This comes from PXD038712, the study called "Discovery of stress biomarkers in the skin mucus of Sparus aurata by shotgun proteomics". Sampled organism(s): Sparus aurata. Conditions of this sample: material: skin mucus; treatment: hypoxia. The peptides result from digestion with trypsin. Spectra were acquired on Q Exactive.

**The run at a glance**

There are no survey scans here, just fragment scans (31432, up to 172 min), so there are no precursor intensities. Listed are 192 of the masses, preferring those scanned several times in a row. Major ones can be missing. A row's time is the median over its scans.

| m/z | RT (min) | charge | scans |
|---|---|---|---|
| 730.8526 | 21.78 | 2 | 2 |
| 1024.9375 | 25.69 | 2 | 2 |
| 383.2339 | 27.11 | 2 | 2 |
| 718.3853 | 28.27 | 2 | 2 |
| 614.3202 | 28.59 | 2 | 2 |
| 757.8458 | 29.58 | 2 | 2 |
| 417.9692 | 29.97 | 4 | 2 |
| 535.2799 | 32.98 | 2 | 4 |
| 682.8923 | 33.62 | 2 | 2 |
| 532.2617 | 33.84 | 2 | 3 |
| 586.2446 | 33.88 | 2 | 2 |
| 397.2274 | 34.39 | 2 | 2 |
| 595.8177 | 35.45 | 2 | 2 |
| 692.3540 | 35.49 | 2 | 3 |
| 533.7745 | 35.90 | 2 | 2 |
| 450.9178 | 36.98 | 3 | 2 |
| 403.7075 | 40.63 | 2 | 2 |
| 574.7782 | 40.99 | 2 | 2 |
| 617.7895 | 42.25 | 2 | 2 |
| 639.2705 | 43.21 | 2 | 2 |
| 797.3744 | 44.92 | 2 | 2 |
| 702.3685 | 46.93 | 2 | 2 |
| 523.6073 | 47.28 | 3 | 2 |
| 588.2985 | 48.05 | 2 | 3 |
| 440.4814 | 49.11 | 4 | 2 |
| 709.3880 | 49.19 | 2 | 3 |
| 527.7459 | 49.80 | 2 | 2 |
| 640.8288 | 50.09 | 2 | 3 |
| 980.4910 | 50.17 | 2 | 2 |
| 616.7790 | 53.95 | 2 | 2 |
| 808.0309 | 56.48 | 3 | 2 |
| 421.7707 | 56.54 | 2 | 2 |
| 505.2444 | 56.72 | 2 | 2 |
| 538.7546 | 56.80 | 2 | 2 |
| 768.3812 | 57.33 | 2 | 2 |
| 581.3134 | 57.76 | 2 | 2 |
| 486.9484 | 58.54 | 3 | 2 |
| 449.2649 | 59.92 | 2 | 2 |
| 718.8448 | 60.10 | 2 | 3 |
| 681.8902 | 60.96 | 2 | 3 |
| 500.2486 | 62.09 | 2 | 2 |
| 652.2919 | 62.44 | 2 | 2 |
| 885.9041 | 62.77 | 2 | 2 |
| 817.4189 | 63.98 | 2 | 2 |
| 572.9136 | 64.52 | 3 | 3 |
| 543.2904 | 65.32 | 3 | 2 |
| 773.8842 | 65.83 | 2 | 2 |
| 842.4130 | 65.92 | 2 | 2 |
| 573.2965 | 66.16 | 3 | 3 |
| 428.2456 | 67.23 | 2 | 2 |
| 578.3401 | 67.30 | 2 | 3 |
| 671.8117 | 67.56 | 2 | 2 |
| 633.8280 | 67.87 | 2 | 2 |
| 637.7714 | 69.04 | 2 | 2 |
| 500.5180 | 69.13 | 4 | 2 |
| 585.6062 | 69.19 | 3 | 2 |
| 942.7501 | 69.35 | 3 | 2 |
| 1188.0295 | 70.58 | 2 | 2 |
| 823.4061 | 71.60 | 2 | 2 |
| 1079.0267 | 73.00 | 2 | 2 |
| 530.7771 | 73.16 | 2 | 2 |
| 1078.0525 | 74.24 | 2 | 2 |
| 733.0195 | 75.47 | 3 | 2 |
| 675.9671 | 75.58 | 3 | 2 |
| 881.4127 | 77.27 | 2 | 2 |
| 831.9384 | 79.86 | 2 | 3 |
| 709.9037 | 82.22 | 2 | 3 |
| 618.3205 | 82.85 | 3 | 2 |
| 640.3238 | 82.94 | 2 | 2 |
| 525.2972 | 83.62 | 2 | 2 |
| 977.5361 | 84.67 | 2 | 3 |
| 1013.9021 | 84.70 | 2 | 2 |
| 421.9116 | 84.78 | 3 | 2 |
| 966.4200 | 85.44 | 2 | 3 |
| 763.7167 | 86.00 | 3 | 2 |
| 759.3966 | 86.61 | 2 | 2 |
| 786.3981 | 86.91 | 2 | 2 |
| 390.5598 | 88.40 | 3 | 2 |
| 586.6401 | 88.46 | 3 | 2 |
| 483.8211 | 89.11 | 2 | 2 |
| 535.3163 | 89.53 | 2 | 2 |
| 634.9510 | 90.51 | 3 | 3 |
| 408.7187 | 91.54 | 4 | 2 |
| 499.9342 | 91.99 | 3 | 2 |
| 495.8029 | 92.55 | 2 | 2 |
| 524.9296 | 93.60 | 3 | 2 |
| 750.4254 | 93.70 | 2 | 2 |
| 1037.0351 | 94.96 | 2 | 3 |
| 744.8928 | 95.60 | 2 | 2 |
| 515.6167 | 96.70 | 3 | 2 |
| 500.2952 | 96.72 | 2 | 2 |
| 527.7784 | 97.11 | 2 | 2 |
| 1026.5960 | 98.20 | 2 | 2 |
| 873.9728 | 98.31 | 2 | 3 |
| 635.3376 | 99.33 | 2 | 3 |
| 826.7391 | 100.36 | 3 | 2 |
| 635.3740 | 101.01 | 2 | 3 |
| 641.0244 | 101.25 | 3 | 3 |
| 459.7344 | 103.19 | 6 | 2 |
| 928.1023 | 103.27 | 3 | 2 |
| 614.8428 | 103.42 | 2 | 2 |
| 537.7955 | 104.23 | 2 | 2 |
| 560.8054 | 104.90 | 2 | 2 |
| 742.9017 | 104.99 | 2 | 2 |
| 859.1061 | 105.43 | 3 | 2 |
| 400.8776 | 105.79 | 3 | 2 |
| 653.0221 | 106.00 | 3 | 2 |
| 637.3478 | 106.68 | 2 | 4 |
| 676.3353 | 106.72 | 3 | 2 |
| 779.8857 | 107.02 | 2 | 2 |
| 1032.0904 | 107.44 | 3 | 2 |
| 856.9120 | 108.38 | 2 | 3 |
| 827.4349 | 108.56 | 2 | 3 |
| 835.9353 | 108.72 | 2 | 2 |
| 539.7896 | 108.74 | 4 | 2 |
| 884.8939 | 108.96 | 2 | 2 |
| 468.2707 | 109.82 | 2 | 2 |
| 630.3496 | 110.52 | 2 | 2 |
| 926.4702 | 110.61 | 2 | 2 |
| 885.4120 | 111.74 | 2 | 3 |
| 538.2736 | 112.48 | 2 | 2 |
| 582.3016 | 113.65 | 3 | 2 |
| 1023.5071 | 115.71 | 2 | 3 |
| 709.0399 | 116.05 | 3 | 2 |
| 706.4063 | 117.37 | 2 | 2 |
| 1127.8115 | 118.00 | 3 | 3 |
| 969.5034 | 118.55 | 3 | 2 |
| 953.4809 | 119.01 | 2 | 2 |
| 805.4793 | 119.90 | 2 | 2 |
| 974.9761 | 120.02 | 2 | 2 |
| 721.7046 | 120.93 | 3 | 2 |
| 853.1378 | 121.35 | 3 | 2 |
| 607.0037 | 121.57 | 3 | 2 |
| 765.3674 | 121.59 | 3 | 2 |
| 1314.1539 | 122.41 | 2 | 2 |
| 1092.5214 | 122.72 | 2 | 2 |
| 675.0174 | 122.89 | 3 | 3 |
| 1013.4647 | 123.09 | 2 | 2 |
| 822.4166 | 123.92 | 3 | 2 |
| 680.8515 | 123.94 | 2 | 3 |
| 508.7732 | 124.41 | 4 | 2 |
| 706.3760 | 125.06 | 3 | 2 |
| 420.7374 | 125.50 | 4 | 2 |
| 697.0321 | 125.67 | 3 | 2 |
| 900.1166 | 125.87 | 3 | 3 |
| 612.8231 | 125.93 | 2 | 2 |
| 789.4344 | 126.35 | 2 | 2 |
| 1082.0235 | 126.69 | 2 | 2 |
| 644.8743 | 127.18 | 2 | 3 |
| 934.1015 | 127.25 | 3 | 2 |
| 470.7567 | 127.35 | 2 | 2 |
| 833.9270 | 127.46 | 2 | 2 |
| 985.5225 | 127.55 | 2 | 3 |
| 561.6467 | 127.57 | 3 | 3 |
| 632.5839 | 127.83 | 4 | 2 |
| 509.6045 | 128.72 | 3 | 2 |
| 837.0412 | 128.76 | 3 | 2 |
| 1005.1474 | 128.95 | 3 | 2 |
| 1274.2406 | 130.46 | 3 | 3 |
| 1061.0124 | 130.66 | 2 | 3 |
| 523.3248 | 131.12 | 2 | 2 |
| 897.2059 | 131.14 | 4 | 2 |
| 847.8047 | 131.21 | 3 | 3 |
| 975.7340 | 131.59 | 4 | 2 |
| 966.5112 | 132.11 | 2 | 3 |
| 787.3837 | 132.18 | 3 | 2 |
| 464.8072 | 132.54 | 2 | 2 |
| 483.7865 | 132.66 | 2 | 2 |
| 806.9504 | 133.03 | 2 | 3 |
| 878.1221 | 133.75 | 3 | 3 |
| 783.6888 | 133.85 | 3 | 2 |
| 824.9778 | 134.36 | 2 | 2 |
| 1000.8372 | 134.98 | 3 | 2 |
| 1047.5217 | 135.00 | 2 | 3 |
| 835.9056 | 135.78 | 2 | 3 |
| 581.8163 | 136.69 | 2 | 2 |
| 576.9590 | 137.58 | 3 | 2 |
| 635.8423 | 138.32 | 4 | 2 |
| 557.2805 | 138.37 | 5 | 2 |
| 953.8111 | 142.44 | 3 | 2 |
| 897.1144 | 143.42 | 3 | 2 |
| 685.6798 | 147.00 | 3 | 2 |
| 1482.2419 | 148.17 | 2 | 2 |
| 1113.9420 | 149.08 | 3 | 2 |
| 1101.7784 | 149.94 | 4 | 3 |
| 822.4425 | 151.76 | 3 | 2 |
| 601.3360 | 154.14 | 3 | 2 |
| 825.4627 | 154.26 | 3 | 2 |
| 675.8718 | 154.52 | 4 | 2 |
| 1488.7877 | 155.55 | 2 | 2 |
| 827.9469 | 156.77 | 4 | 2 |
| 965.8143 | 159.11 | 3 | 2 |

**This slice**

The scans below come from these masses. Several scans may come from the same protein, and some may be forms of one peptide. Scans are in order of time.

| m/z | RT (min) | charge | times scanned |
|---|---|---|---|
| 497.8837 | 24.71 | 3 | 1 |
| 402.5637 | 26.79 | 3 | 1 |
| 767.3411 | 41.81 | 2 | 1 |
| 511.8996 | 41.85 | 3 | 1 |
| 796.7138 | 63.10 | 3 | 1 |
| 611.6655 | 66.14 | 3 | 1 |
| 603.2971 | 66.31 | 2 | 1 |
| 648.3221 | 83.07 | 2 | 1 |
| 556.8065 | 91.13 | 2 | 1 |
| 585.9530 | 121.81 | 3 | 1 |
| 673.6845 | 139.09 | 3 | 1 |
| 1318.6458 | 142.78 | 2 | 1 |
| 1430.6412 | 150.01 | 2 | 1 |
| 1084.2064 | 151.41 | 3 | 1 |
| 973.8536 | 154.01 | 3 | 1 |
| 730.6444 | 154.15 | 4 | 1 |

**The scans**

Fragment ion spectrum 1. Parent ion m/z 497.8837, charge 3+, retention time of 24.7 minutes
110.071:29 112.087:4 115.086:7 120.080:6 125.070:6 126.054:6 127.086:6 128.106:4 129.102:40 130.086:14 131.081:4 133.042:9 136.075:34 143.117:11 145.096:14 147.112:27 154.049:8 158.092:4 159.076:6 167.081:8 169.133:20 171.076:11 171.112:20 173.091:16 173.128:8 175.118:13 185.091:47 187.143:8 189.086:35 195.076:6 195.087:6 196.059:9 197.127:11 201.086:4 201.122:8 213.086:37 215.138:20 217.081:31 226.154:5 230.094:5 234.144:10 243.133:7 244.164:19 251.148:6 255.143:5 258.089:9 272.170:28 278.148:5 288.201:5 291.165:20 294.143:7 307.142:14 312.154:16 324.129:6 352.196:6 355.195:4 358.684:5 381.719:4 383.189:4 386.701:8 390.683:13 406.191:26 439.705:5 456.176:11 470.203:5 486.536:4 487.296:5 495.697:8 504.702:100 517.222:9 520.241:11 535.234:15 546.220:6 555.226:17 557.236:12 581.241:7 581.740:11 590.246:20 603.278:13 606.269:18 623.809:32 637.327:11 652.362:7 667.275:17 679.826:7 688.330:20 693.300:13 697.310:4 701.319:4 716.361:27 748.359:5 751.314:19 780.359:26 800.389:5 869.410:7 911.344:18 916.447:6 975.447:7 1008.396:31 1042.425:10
Matched peaks: y1 (147.112), y2 (307.142), y3 (470.203), y4 (557.236), y6 (751.314), y7 (911.344), y7++ (456.176), y8 (1008.396), y8++ (504.702), y9++ (555.226), b2 (213.086), b3 (312.154), b4 (383.189), y1-H2O (129.102), y1-NH3 (130.086), y8-H2O++ (495.697), y9-H2O++ (546.220), y10-H2O++ (581.740), b2-H2O (195.076), b3-H2O (294.143), a2 (185.091), a4 (355.195), imm. H (110.071), imm. C(cam) (133.042), imm. Y (136.075)
Possible identities:
#1 DPVATPC(cam)GHSYC(cam)K (0.99)

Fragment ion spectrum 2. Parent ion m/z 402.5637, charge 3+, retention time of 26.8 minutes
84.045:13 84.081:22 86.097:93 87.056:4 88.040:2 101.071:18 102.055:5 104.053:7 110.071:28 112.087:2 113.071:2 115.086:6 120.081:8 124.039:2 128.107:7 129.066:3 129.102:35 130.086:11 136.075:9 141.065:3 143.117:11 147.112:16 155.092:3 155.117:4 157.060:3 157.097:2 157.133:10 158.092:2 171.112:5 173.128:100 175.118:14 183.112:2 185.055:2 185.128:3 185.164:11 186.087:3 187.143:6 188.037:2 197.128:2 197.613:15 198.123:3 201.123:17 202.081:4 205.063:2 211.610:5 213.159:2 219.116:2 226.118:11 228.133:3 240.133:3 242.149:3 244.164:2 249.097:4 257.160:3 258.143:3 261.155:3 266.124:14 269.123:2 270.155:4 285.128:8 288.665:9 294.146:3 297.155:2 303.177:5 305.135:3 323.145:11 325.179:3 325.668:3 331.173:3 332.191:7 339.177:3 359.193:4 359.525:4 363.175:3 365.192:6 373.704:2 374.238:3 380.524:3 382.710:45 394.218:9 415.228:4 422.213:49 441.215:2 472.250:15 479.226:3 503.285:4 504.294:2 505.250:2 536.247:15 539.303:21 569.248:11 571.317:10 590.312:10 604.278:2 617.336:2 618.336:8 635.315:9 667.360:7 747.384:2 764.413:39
Matched peaks: y1 (175.118), y2 (303.177), y4 (539.303), y4++ (270.155), y5 (667.360), y6 (764.413), y6++ (382.710), y9++ (503.285), b2 (201.123), y1-NH3 (158.092), y5-NH3++ (325.668), y6-NH3 (747.384), b2-H2O (183.112), a2 (173.128), a3 (244.164), internal AG (129.066), internal VA-CO (143.117), internal VA (171.112), internal PQ-CO (198.123), internal PQ (226.118), internal VQ (228.133), internal AGI (242.149), internal QH (266.124), internal PQH (363.175), internal QHV (365.192), imm. Q-NH3 (84.045), imm. L/I (86.097), imm. Q (101.071), imm. H (110.071), imm. R-NH3 (112.087)
Possible identities:
#1 TVAGIPQHVQR (0.99)

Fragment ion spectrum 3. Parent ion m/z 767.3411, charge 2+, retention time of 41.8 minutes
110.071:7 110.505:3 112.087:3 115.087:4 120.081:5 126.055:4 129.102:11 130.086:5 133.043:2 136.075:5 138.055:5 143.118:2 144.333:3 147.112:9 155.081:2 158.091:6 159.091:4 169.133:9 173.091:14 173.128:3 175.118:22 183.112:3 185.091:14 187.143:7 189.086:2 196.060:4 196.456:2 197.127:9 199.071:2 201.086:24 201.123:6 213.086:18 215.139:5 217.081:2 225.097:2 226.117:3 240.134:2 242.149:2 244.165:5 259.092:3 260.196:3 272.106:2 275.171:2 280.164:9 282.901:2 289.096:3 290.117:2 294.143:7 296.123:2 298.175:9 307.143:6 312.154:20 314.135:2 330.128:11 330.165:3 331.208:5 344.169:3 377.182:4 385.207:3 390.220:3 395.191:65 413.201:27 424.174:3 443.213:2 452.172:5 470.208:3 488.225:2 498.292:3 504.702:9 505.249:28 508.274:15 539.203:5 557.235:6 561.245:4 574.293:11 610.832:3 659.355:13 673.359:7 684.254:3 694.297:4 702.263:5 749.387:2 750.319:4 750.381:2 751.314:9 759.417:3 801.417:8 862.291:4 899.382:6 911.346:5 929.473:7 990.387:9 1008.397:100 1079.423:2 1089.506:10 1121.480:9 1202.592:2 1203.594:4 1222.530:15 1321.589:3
Matched peaks: y1 (147.112), y2 (307.143), y3 (470.208), y4 (557.235), y5 (694.297), y6 (751.314), y7 (911.346), y8 (1008.397), y8++ (504.702), y9 (1121.480), y9++ (561.245), y10 (1222.530), y11 (1321.589), b2 (213.086), b3 (312.154), b4 (413.201), y1-H2O (129.102), y1-NH3 (130.086), y2-NH3 (290.117), y8-H2O (990.387), b3-H2O (294.143), b4-H2O (395.191), b5-H2O (508.274), a2 (185.091), a4 (385.207), internal PV-CO (169.133), internal VT-CO (173.128), internal VT-H2O (183.112), internal TI-CO (187.143), internal PV (197.127), internal VT (201.123), internal TI (215.139), internal HS (225.097), internal PVT-H2O (280.164), internal PVT (298.175), internal PC(cam)GH (452.172), internal PC(cam)GHS (539.203), internal PC(cam)GHSY (702.263), imm. H (110.071), imm. C(cam) (133.043), imm. Y (136.075)
Possible identities:
#1 DPVTIPC(cam)GHSYC(cam)K (0.99)
Likely also present: AEELC(cam)QQVNEGVR/2 at m/z 766.36, with y1 (175.118), b2 (201.086), b3 (330.128), y3 (331.208), b4 (443.213), y5 (574.293), y6 (673.359), y7 (801.417), y8 (929.473), y9 (1089.506), y10 (1202.592)

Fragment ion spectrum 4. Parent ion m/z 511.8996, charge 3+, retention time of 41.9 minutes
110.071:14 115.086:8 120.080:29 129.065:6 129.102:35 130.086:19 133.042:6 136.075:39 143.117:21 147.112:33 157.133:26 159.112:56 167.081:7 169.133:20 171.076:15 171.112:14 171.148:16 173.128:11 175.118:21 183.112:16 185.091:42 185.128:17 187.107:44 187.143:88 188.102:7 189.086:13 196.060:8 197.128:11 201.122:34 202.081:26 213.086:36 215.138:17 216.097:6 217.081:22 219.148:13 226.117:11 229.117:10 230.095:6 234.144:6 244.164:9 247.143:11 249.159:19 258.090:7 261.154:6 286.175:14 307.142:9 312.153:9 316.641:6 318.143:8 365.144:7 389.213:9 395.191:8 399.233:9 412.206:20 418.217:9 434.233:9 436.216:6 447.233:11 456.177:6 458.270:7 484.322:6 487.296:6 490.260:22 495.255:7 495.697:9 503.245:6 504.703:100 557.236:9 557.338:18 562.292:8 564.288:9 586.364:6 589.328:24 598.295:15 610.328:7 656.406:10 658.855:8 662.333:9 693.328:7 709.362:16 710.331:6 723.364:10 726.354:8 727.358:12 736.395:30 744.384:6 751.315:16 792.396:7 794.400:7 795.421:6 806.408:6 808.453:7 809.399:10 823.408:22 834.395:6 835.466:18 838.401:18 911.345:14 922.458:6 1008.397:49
Same neutral mass as scan 3, at another charge and at about the same time. The peaks in common include that scan's b3, y1, y2, y4, y6, y7, y8 and y8++.
Matched peaks: y1 (147.112), y2 (307.142), y4 (557.236), y6 (751.315), y7 (911.345), y7++ (456.177), y8 (1008.397), y8++ (504.703), b2 (213.086), b3 (312.153), y1-H2O (129.102), y1-NH3 (130.086), y8-H2O++ (495.697), b4-H2O (395.191), a2 (185.091), imm. H (110.071), imm. C(cam) (133.042), imm. Y (136.075)
Possible identities:
#1 DPVTIPC(cam)GHSYC(cam)K (0.99)

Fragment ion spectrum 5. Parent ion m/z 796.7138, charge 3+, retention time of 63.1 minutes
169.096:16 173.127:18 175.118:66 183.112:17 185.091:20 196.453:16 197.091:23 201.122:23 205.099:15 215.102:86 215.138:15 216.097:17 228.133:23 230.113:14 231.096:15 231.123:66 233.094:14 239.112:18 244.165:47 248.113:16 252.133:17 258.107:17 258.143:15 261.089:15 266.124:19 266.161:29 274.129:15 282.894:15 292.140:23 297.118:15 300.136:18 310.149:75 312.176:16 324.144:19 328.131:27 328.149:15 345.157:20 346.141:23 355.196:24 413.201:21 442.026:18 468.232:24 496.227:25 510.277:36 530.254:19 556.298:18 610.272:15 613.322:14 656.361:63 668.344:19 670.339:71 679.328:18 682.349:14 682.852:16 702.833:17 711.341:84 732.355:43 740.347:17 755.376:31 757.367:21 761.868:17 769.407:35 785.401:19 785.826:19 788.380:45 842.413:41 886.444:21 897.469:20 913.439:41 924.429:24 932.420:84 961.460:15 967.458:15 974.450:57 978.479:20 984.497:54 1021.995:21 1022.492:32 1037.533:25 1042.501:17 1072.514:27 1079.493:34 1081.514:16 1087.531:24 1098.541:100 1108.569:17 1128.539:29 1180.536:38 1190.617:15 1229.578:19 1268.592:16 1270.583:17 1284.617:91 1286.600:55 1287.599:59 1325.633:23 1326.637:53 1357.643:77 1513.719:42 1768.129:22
Matched peaks: y1 (175.118), y2 (312.176), y4 (510.277), y6 (668.344), y7 (755.376), y8 (842.413), y9 (913.439), y11 (1128.539), y12 (1229.578), y13 (1286.600), y14 (1357.643), y14++ (679.328), y16 (1513.719), y16++ (757.367), y21++ (978.479), y22++ (1021.995), y23++ (1087.531), b2 (215.102), b3 (346.141), b10 (932.420), y8-NH3++ (413.201), y13-H2O (1268.592), b2-H2O (197.091), b3-H2O (328.131), internal GGT (216.097), internal GVA (228.133), internal AGT (230.113), y22++ isotope (1022.492), y13 isotope (1287.599)
Possible identities:
#1 (ac)-ATMSGGTNLGVAGTSQASSGTPTHR (0.99)
Likely also present: ATHWNSQVGGPFHR/2 at m/z 797.39, with b3 (310.149), b4 (496.227), y4 (556.298), b5 (610.272), y5 (613.322), y6 (670.339), y7 (769.407), y8 (897.469), b8 (924.429), y9 (984.497), y10 (1098.541), y11 (1284.617)

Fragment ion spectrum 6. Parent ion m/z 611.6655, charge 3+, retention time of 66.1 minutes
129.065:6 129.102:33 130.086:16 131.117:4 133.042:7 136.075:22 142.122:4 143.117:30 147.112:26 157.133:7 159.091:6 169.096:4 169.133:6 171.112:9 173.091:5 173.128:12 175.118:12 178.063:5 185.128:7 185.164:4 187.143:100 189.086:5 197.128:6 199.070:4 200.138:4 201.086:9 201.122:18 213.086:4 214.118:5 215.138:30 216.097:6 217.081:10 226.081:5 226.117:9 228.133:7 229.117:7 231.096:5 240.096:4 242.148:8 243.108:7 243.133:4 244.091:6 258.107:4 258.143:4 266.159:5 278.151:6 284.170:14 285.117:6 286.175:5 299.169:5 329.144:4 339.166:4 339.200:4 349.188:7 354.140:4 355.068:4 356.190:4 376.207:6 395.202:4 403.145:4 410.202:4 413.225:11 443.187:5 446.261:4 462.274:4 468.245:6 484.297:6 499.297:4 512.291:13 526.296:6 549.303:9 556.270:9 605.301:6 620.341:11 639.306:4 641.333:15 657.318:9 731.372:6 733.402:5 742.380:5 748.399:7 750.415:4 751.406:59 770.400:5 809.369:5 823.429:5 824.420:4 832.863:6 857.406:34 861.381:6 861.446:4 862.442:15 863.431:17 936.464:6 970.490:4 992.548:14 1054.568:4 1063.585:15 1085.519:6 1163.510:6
Matched peaks: y1 (147.112), y2 (284.170), y4 (526.296), y6 (751.406), y6++ (376.207), y8 (992.548), y9 (1063.585), b2 (215.138), b3 (286.175), b6 (657.318), b7 (770.400), y1-H2O (129.102), y1-NH3 (130.086), y2-H2O (266.159), y3-H2O (395.202), y6-H2O (733.402), y7-H2O (861.446), y7-NH3 (862.442), b2-H2O (197.128), b6-H2O (639.306), b8-H2O (823.429), a2 (187.143), internal NLA (299.169), internal AEQ (329.144), internal LQP (339.200), internal QNL (356.190), internal AEQN (443.187), internal PQLE (468.245), internal PQLEH (605.301)
Possible identities:
#1 TLAEQNLALQPQLEHK (0.99)
Likely also present: RQQVETDLDQASLAMK/3 at m/z 611.64, with y2 (278.151), y3 (349.188), b3 (413.225), y4 (462.274), b4 (512.291), y5 (549.303), y6 (620.341), b5 (641.333), b6 (742.380), y7 (748.399), b7 (857.406), y8 (863.431), b8 (970.490), b9 (1085.519)

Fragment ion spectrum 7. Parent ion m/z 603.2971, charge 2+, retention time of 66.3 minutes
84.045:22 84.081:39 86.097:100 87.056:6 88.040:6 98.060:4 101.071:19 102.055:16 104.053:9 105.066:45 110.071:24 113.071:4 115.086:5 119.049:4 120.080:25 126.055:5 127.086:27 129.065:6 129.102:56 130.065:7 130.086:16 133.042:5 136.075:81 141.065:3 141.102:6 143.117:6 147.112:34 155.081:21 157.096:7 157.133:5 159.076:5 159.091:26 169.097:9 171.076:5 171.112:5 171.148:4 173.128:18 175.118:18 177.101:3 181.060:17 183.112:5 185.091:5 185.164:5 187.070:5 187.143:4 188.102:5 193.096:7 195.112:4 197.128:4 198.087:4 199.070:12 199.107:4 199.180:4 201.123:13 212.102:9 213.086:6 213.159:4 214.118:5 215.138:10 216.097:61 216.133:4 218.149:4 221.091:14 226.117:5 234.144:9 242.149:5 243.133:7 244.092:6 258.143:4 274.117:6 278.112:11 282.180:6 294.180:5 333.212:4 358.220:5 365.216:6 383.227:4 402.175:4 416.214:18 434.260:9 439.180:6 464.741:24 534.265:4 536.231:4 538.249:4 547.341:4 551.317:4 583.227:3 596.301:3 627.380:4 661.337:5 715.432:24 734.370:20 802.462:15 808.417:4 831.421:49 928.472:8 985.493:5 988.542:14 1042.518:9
Matched peaks: y1 (147.112), y2 (294.180), y6 (734.370), y7 (831.421), y7++ (416.214), y8 (928.472), y8++ (464.741), y9 (985.493), y10 (1042.518), b2 (221.091), b3 (278.112), y1-H2O (129.102), y1-NH3 (130.086), a2 (193.096), internal GGP (212.102), internal PPED (439.180), internal PPPED (536.231), internal PPEDV (538.249), imm. E-H2O (84.045), imm. K-NH3 (84.081), imm. D (88.040), imm. E (102.055), imm. F (120.080), imm. Y (136.075)
Possible identities:
#1 YGGPPPEDVFK (0.99)

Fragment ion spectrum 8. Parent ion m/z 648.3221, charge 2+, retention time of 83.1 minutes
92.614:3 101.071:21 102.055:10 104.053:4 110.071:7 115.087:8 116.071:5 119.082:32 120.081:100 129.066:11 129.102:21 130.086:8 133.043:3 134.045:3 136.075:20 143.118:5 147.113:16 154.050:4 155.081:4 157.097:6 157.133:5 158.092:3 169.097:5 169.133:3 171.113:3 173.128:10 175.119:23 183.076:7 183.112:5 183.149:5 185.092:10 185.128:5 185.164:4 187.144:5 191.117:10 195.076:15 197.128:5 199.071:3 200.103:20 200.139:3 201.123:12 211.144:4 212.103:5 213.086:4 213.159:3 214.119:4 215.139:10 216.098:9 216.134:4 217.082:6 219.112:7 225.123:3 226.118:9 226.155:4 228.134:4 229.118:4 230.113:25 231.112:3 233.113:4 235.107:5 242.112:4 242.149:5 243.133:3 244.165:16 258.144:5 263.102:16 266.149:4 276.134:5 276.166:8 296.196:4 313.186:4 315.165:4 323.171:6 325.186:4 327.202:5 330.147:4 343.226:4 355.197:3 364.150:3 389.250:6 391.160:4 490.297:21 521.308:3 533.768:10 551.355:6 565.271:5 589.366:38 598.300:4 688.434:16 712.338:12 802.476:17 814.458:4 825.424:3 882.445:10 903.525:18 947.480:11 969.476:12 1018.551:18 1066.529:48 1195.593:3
Matched peaks: y1 (175.119), y4 (565.271), y5 (712.338), y6 (825.424), y7 (882.445), y8 (969.476), y9 (1066.529), y9++ (533.768), b2 (230.113), y1-NH3 (158.092), b2-H2O (212.103), b2-NH3 (213.086), internal PSG (242.112), internal SGL (258.144), internal PSGL (355.197), imm. Q (101.071), imm. F (120.081)
Possible identities:
#1 TQPSGLFFQDR (0.99)
Likely also present: GAFDTNVVTLTR/2 at m/z 647.34, with b2 (129.066), b3 (276.134), y2 (276.166), y3 (389.250), b4 (391.160), y4 (490.297), y5 (589.366), y6 (688.434), y7 (802.476), y8 (903.525), y9 (1018.551)

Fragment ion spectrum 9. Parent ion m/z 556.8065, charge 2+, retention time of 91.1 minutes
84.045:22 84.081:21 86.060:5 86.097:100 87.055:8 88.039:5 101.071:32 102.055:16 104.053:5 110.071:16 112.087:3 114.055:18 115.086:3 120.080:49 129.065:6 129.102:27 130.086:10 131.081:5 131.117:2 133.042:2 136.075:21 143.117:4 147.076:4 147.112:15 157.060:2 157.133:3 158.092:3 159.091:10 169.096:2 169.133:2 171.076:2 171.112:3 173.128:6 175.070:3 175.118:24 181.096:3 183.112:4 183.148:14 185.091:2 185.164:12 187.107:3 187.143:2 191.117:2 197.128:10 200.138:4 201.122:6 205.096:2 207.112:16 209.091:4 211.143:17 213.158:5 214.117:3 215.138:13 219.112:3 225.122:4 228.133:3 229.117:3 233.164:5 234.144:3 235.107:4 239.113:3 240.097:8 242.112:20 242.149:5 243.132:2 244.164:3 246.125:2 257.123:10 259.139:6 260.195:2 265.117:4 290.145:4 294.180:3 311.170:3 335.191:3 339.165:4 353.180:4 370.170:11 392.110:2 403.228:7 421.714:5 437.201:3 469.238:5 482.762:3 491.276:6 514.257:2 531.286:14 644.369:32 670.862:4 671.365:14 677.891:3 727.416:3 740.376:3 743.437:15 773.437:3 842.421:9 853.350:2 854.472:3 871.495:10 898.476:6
Matched peaks: y1 (175.118), y2 (290.145), y3 (403.228), y4 (531.286), y5 (644.369), y6 (743.437), y7 (871.495), b1 (114.055), b2 (242.112), b3 (370.170), b4 (469.238), y1-NH3 (158.092), y4-NH3 (514.257), y7-NH3 (854.472), y8-H2O++ (491.276), a1 (86.060), a2 (214.117), imm. Q-NH3 (84.045), imm. L/I (86.097), imm. D (88.039), imm. Q (101.071), imm. R-NH3 (112.087)
Possible identities:
#1 (ac)-AQQVIQLDR (0.99)

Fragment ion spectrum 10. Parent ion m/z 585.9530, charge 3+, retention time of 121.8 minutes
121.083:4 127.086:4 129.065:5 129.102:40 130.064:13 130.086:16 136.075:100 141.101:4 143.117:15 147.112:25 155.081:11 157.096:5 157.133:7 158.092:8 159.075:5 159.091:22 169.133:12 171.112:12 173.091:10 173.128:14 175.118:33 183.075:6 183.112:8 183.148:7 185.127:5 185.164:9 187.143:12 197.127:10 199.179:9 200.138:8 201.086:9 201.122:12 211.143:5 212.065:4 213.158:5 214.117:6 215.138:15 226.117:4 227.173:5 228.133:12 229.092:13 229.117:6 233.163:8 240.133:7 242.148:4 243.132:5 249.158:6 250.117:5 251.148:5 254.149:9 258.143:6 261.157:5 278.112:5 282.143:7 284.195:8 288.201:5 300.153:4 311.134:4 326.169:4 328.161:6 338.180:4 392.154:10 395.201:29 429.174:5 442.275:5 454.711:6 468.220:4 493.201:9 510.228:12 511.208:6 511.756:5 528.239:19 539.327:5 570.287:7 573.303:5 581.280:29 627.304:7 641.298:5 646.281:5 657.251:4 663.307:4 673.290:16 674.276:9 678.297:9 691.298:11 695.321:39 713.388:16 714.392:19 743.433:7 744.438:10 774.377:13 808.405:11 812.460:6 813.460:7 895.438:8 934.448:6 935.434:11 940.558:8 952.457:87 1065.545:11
Matched peaks: y1 (175.118), y2 (338.180), y3 (395.201), y4 (581.280), y5 (695.321), y6 (808.405), y7 (895.438), y8 (952.457), y9 (1065.545), b2 (201.086), b3 (300.153), b5 (528.239), b6 (691.298), y1-NH3 (158.092), y5-NH3 (678.297), y8-H2O (934.448), y8-NH3 (935.434), y8-NH3++ (468.220), y11-NH3++ (663.307), b2-H2O (183.075), b3-H2O (282.143), b5-H2O (510.228), b5-NH3 (511.208), b6-H2O (673.290), b6-NH3 (674.276), a2 (173.091), internal AV-CO (143.117), internal AV (171.112), internal SL-CO (173.128), internal SL-H2O (183.112), internal LN-CO (200.138), internal SL (201.122), internal VN (214.117), internal LN (228.133), internal NN (229.092), internal IGS-H2O (240.133), internal NY-CO (250.117), internal IGS (258.143), internal NY (278.112), internal VNN (328.161), internal NNY (392.154), imm. Y (136.075), imm. W (159.091)
Possible identities:
#1 EAVNNYIGSLNWGYR (0.99)

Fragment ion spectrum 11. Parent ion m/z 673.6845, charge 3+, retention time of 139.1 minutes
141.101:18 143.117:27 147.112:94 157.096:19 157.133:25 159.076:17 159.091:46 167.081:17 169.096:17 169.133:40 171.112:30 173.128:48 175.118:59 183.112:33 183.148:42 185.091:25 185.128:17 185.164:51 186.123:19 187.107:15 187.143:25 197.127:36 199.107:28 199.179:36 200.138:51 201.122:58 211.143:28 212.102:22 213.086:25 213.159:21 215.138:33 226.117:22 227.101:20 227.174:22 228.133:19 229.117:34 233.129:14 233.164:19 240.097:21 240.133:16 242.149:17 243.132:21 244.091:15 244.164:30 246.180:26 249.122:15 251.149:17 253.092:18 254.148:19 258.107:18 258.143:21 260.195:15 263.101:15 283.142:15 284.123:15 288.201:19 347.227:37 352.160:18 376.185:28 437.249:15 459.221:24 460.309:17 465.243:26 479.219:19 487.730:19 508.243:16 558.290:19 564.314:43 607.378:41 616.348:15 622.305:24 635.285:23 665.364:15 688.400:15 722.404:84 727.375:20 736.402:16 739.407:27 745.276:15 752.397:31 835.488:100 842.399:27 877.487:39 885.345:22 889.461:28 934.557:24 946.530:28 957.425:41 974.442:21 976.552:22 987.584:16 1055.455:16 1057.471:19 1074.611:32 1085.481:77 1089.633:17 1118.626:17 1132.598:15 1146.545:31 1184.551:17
Matched peaks: y1 (147.112), y2 (246.180), y3 (347.227), y4 (460.309), y5 (607.378), y6 (722.404), y7 (835.488), y8 (934.557), b2 (213.159), b4 (465.243), b5 (564.314), b6 (727.375), b7 (842.399), b8 (957.425), b8++ (479.219), b9 (1085.481), b10 (1184.551), a2 (185.164), a4 (437.249), internal VDH (352.160), internal IDF (376.185)
Possible identities:
#1 LVDHVYDDQVIDFLTVK (0.99)

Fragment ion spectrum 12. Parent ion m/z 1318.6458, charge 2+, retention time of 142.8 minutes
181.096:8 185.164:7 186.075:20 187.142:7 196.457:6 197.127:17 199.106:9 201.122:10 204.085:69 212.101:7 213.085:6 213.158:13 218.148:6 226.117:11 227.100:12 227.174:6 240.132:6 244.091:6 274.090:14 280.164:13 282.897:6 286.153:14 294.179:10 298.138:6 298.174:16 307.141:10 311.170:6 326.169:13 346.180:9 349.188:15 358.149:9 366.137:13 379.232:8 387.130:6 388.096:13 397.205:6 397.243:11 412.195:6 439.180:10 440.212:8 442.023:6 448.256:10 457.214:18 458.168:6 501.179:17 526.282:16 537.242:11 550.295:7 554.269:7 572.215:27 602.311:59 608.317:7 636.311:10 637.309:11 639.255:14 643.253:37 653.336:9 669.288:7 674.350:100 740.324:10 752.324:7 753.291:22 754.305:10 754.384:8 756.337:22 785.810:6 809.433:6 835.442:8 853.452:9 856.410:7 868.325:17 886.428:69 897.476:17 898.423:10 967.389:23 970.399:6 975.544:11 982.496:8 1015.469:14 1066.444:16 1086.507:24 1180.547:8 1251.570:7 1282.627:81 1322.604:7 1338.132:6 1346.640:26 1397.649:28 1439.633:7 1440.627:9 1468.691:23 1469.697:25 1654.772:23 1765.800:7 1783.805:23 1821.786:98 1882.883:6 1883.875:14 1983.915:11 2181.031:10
Matched peaks: y2 (218.148), y3 (349.188), y4 (448.256), y6 (674.350), y8 (886.428), y9 (1015.469), y10 (1086.507), y12 (1282.627), y13 (1397.649), y14 (1468.691), y15 (1654.772), y16 (1783.805), y17 (1882.883), y18 (1983.915), b2 (286.153), b4 (457.214), b5 (554.269), b6 (653.336), b7 (754.384), b8 (853.452), b9 (982.496), y2-NH3 (201.122), y16-H2O (1765.800), b5-NH3 (537.242), b6-NH3 (636.311), b8-H2O (835.442), internal PVT-H2O (280.164), internal AEP (298.138), internal PVT (298.174), internal NPV (311.170), internal PEV (326.169), internal WGN (358.149), internal PVAE (397.205), internal PVTV (397.243), internal EPDP (439.180), internal PVTVE (526.282), internal PDPEVM (669.288), y14 isotope (1469.697), y17 isotope (1883.875)
Possible identities:
#1 VWGNPVTVEWADPVAEPDPEVMAK (0.90)

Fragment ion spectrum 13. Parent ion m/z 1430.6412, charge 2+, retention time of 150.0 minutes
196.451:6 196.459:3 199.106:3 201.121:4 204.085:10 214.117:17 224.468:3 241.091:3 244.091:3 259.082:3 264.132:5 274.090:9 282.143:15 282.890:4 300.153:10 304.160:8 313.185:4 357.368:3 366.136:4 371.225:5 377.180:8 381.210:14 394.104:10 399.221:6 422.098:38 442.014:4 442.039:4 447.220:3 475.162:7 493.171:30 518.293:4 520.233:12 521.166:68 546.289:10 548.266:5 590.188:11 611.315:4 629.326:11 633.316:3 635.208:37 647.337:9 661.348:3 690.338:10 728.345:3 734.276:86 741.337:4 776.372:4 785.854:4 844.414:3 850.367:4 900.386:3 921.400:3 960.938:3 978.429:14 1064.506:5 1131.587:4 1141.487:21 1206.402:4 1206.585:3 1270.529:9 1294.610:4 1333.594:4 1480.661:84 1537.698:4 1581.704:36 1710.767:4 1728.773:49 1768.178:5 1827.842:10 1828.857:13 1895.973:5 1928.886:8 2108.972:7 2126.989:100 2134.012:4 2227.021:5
Matched peaks: y2 (304.160), y4 (520.233), y5 (633.316), y6 (690.338), y7 (850.367), y8 (921.400), y9 (978.429), y10 (1141.487), y11 (1270.529), y13 (1480.661), y14 (1581.704), y15 (1728.773), y16 (1827.842), y17 (1928.886), y19 (2126.989), b3 (422.098), b4 (521.166), b5 (635.208), b6 (734.276), y15-H2O (1710.767), y19-H2O (2108.972), a3 (394.104), a4 (493.171), internal PT (199.106), internal TV (201.121), internal VN (214.117), internal PTT-H2O (282.143), internal PTT (300.153), internal VNV (313.185), internal YVN (377.180), internal VPTT (399.221), internal PTTVF (546.289), internal PTTVFT (647.337), y16 isotope (1828.857)
Possible identities:
#1 C(pyrocam)DYVNVPTTVFTPLEYGAC(cam)GLSEER (0.70)

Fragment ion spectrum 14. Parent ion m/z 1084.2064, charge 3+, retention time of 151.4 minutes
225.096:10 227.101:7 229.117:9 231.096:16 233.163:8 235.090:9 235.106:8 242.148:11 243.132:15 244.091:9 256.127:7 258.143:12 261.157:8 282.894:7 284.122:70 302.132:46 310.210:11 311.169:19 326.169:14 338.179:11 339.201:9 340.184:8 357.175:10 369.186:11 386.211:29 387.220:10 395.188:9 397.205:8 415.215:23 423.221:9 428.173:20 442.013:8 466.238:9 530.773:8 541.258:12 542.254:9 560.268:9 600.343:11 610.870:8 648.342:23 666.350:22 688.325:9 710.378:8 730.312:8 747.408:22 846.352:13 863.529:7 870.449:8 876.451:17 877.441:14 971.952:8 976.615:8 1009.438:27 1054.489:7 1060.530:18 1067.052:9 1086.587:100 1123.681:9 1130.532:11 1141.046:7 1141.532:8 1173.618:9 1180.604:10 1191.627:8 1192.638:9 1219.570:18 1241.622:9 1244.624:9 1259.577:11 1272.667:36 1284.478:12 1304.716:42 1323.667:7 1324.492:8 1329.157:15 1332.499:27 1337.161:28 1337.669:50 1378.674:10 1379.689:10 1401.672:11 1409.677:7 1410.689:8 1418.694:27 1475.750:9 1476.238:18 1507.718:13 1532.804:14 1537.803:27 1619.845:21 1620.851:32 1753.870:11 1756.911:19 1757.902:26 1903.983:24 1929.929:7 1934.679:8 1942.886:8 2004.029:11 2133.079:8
Matched peaks: y3 (386.211), y5 (600.343), y6 (747.408), y7 (876.451), y9 (1086.587), y10 (1272.667), y11++ (710.378), y12 (1532.804), y13 (1619.845), y14 (1756.911), y15 (1903.983), y20++ (1244.624), y22++ (1337.161), y23++ (1418.694), y26+++ (1060.530), b3 (302.132), b4 (415.215), y3-NH3 (369.186), y14-NH3++ (870.449), y23-H2O++ (1409.677), b3-H2O (284.122), b4-H2O (397.205), b5-H2O (560.268), a4 (387.220), internal HSL (338.179), internal PLE (340.184), internal ENI (357.175), y22++ isotope (1337.669), y13 isotope (1620.851), y14 isotope (1757.902)
Possible identities:
#1 ATELYGQENIEVFHSLFWPLEFTLPNR (0.90)

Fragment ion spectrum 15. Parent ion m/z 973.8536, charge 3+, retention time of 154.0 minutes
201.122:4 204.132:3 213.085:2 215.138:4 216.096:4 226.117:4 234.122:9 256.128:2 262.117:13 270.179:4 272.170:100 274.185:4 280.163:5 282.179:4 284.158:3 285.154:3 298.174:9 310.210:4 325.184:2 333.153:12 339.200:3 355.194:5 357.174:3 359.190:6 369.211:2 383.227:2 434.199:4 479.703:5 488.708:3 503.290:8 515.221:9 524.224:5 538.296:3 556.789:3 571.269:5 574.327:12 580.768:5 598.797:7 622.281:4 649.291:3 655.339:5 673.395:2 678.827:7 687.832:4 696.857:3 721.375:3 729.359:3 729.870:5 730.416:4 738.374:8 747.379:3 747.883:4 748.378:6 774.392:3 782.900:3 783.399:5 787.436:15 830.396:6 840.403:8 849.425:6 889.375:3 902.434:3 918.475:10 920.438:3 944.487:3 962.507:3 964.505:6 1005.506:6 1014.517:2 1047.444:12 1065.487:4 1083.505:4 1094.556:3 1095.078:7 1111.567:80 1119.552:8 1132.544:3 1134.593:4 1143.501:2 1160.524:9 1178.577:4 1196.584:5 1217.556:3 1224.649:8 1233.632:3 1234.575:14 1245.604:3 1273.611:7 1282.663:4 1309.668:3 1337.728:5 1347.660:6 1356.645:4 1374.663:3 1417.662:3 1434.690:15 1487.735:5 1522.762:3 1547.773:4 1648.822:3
Matched peaks: y2 (272.170), y7 (830.396), y9 (1014.517), y10 (1111.567), y11 (1224.649), y12 (1337.728), b2 (262.117), b3 (333.153), b4 (434.199), b6 (649.291), b9 (920.438), b10 (1083.505), b11 (1196.584), b12 (1309.668), b9-H2O (902.434), b10-H2O (1065.487), b11-H2O (1178.577), a2 (234.122), internal DP (213.085), internal TL (215.138), internal TN (216.096), internal IPA (282.179), internal PALT (383.227)
Possible identities:
#1 NFATNTLGTYILTTALIPALTNVEDPR (0.99)
Likely also present: C(cam)SRDELGASAILTISLDNSMGGVATQVR/3 at m/z 974.48, with y2 (274.185), y4 (503.290), y5 (574.327), y6 (673.395), y7 (730.416), y8 (787.436), b8 (889.375), y9 (918.475), y10 (1005.506), b10 (1047.444), y11 (1119.552), b11 (1160.524), y12 (1234.575), b12 (1273.611), y13 (1347.660), b13 (1374.663), y14 (1434.690), b14 (1487.735), y15 (1547.773), y16 (1648.822)

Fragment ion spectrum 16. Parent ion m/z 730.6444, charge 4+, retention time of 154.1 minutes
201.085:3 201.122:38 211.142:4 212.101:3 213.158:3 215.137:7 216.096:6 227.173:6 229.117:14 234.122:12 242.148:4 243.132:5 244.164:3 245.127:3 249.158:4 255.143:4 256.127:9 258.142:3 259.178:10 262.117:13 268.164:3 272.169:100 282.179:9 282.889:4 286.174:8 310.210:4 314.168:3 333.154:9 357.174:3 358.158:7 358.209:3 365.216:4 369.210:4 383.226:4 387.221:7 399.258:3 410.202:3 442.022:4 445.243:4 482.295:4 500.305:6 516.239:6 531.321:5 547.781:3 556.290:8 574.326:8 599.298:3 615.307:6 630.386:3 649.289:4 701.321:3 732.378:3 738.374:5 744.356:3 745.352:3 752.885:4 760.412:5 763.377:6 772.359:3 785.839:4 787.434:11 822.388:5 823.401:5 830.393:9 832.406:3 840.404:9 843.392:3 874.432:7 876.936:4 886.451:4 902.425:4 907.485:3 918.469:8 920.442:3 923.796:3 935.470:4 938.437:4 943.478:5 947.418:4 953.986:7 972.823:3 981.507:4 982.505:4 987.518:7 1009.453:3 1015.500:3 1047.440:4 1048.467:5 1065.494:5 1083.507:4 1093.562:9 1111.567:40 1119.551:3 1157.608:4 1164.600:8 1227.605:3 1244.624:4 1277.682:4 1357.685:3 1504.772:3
The same neutral mass as scan 15, at another charge and at about the same time. The peaks in common include that scan's b2, b3, b6, b9, b10, y2, y7 and y10.
Matched peaks: y2 (272.169), y4 (516.239), y5 (615.307), y7 (830.393), y8 (943.478), y10 (1111.567), y10++ (556.290), b2 (262.117), b3 (333.154), b6 (649.289), b9 (920.442), b10 (1083.507), y2-NH3 (255.143), y10-H2O (1093.562), b7-H2O (744.356), b7-NH3 (745.352), b9-H2O (902.425), b10-H2O (1065.494), a2 (234.122), internal TAL-H2O (268.164), internal IPA (282.179), internal TAL (286.174), internal PALT (383.226), internal LTTA (387.221), internal TALI (399.258)
Possible identities:
#1 NFATNTLGTYILTTALIPALTNVEDPR (0.90)

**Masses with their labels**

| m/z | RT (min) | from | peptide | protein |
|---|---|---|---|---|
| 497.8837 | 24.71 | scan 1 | DPVATPC(cam)GHSYC(cam)K | a variant or close relative of Tripartite motif-containing protein 16-like (A0A671WRW1) |
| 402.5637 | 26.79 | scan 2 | TVAGIPQHVQR | Proteoglycan 4-like (A0A671XEP0) |
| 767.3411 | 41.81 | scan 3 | DPVTIPC(cam)GHSYC(cam)K | Tripartite motif-containing protein 16-like (A0A671WRW1) |
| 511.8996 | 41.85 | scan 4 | DPVTIPC(cam)GHSYC(cam)K | Tripartite motif-containing protein 16-like (A0A671WRW1) |
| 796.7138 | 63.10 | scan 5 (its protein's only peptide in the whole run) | (ac)-ATMSGGTNLGVAGTSQASSGTPTHR | smarcc1b (rests on one peptide) |
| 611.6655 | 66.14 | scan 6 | TLAEQNLALQPQLEHK | VPS37B |
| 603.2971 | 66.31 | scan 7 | YGGPPPEDVFK | HNRNPR |
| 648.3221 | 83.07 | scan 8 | TQPSGLFFQDR | Dehydrogenase/reductase (SDR family) member 12 (A0A671XD08) |
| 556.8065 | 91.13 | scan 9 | (ac)-AQQVIQLDR | a variant or close relative of Tripartite motif-containing protein 16-like (A0A671WRW1) |
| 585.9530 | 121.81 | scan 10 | EAVNNYIGSLNWGYR | TXNRD3 |
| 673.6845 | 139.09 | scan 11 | LVDHVYDDQVIDFLTVK | RPN1 |
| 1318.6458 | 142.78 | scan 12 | VWGNPVTVEWADPVAEPDPEVMAK | HNRNPR |
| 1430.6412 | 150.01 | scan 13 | C(pyrocam)DYVNVPTTVFTPLEYGAC(cam)GLSEER (uncertain) | TXNRD3, if the peptide is right |
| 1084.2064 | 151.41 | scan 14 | ATELYGQENIEVFHSLFWPLEFTLPNR | TXNRD3 |
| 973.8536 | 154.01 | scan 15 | NFATNTLGTYILTTALIPALTNVEDPR | Dehydrogenase/reductase (SDR family) member 12 (A0A671XD08) |
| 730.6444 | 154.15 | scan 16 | NFATNTLGTYILTTALIPALTNVEDPR | Dehydrogenase/reductase (SDR family) member 12 (A0A671XD08) |

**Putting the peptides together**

- Scans 1, 3, 4 and 9: 3 peptides of Tripartite motif-containing protein 16-like (A0A671WRW1) or of its close relatives.
- Scans 7 and 12: 2 peptides of Heterogeneous nuclear ribonucleoprotein R (HNRNPR, A0A671XCU2). These scans cover residues 155-165 and 324-347 of its 620 residues.
- Scans 8, 15 and 16: 2 peptides of Dehydrogenase/reductase (SDR family) member 12 (LOC115591076, A0A671XD08). These scans cover residues 148-174 and 278-288 of its 323 residues.
- Scans 10 and 14: 2 peptides of thioredoxin-disulfide reductase (NADPH) (TXNRD3, A0A671V0E3). These scans cover residues 206-220 and 493-519 of its 602 residues. Scan 13 may belong here too.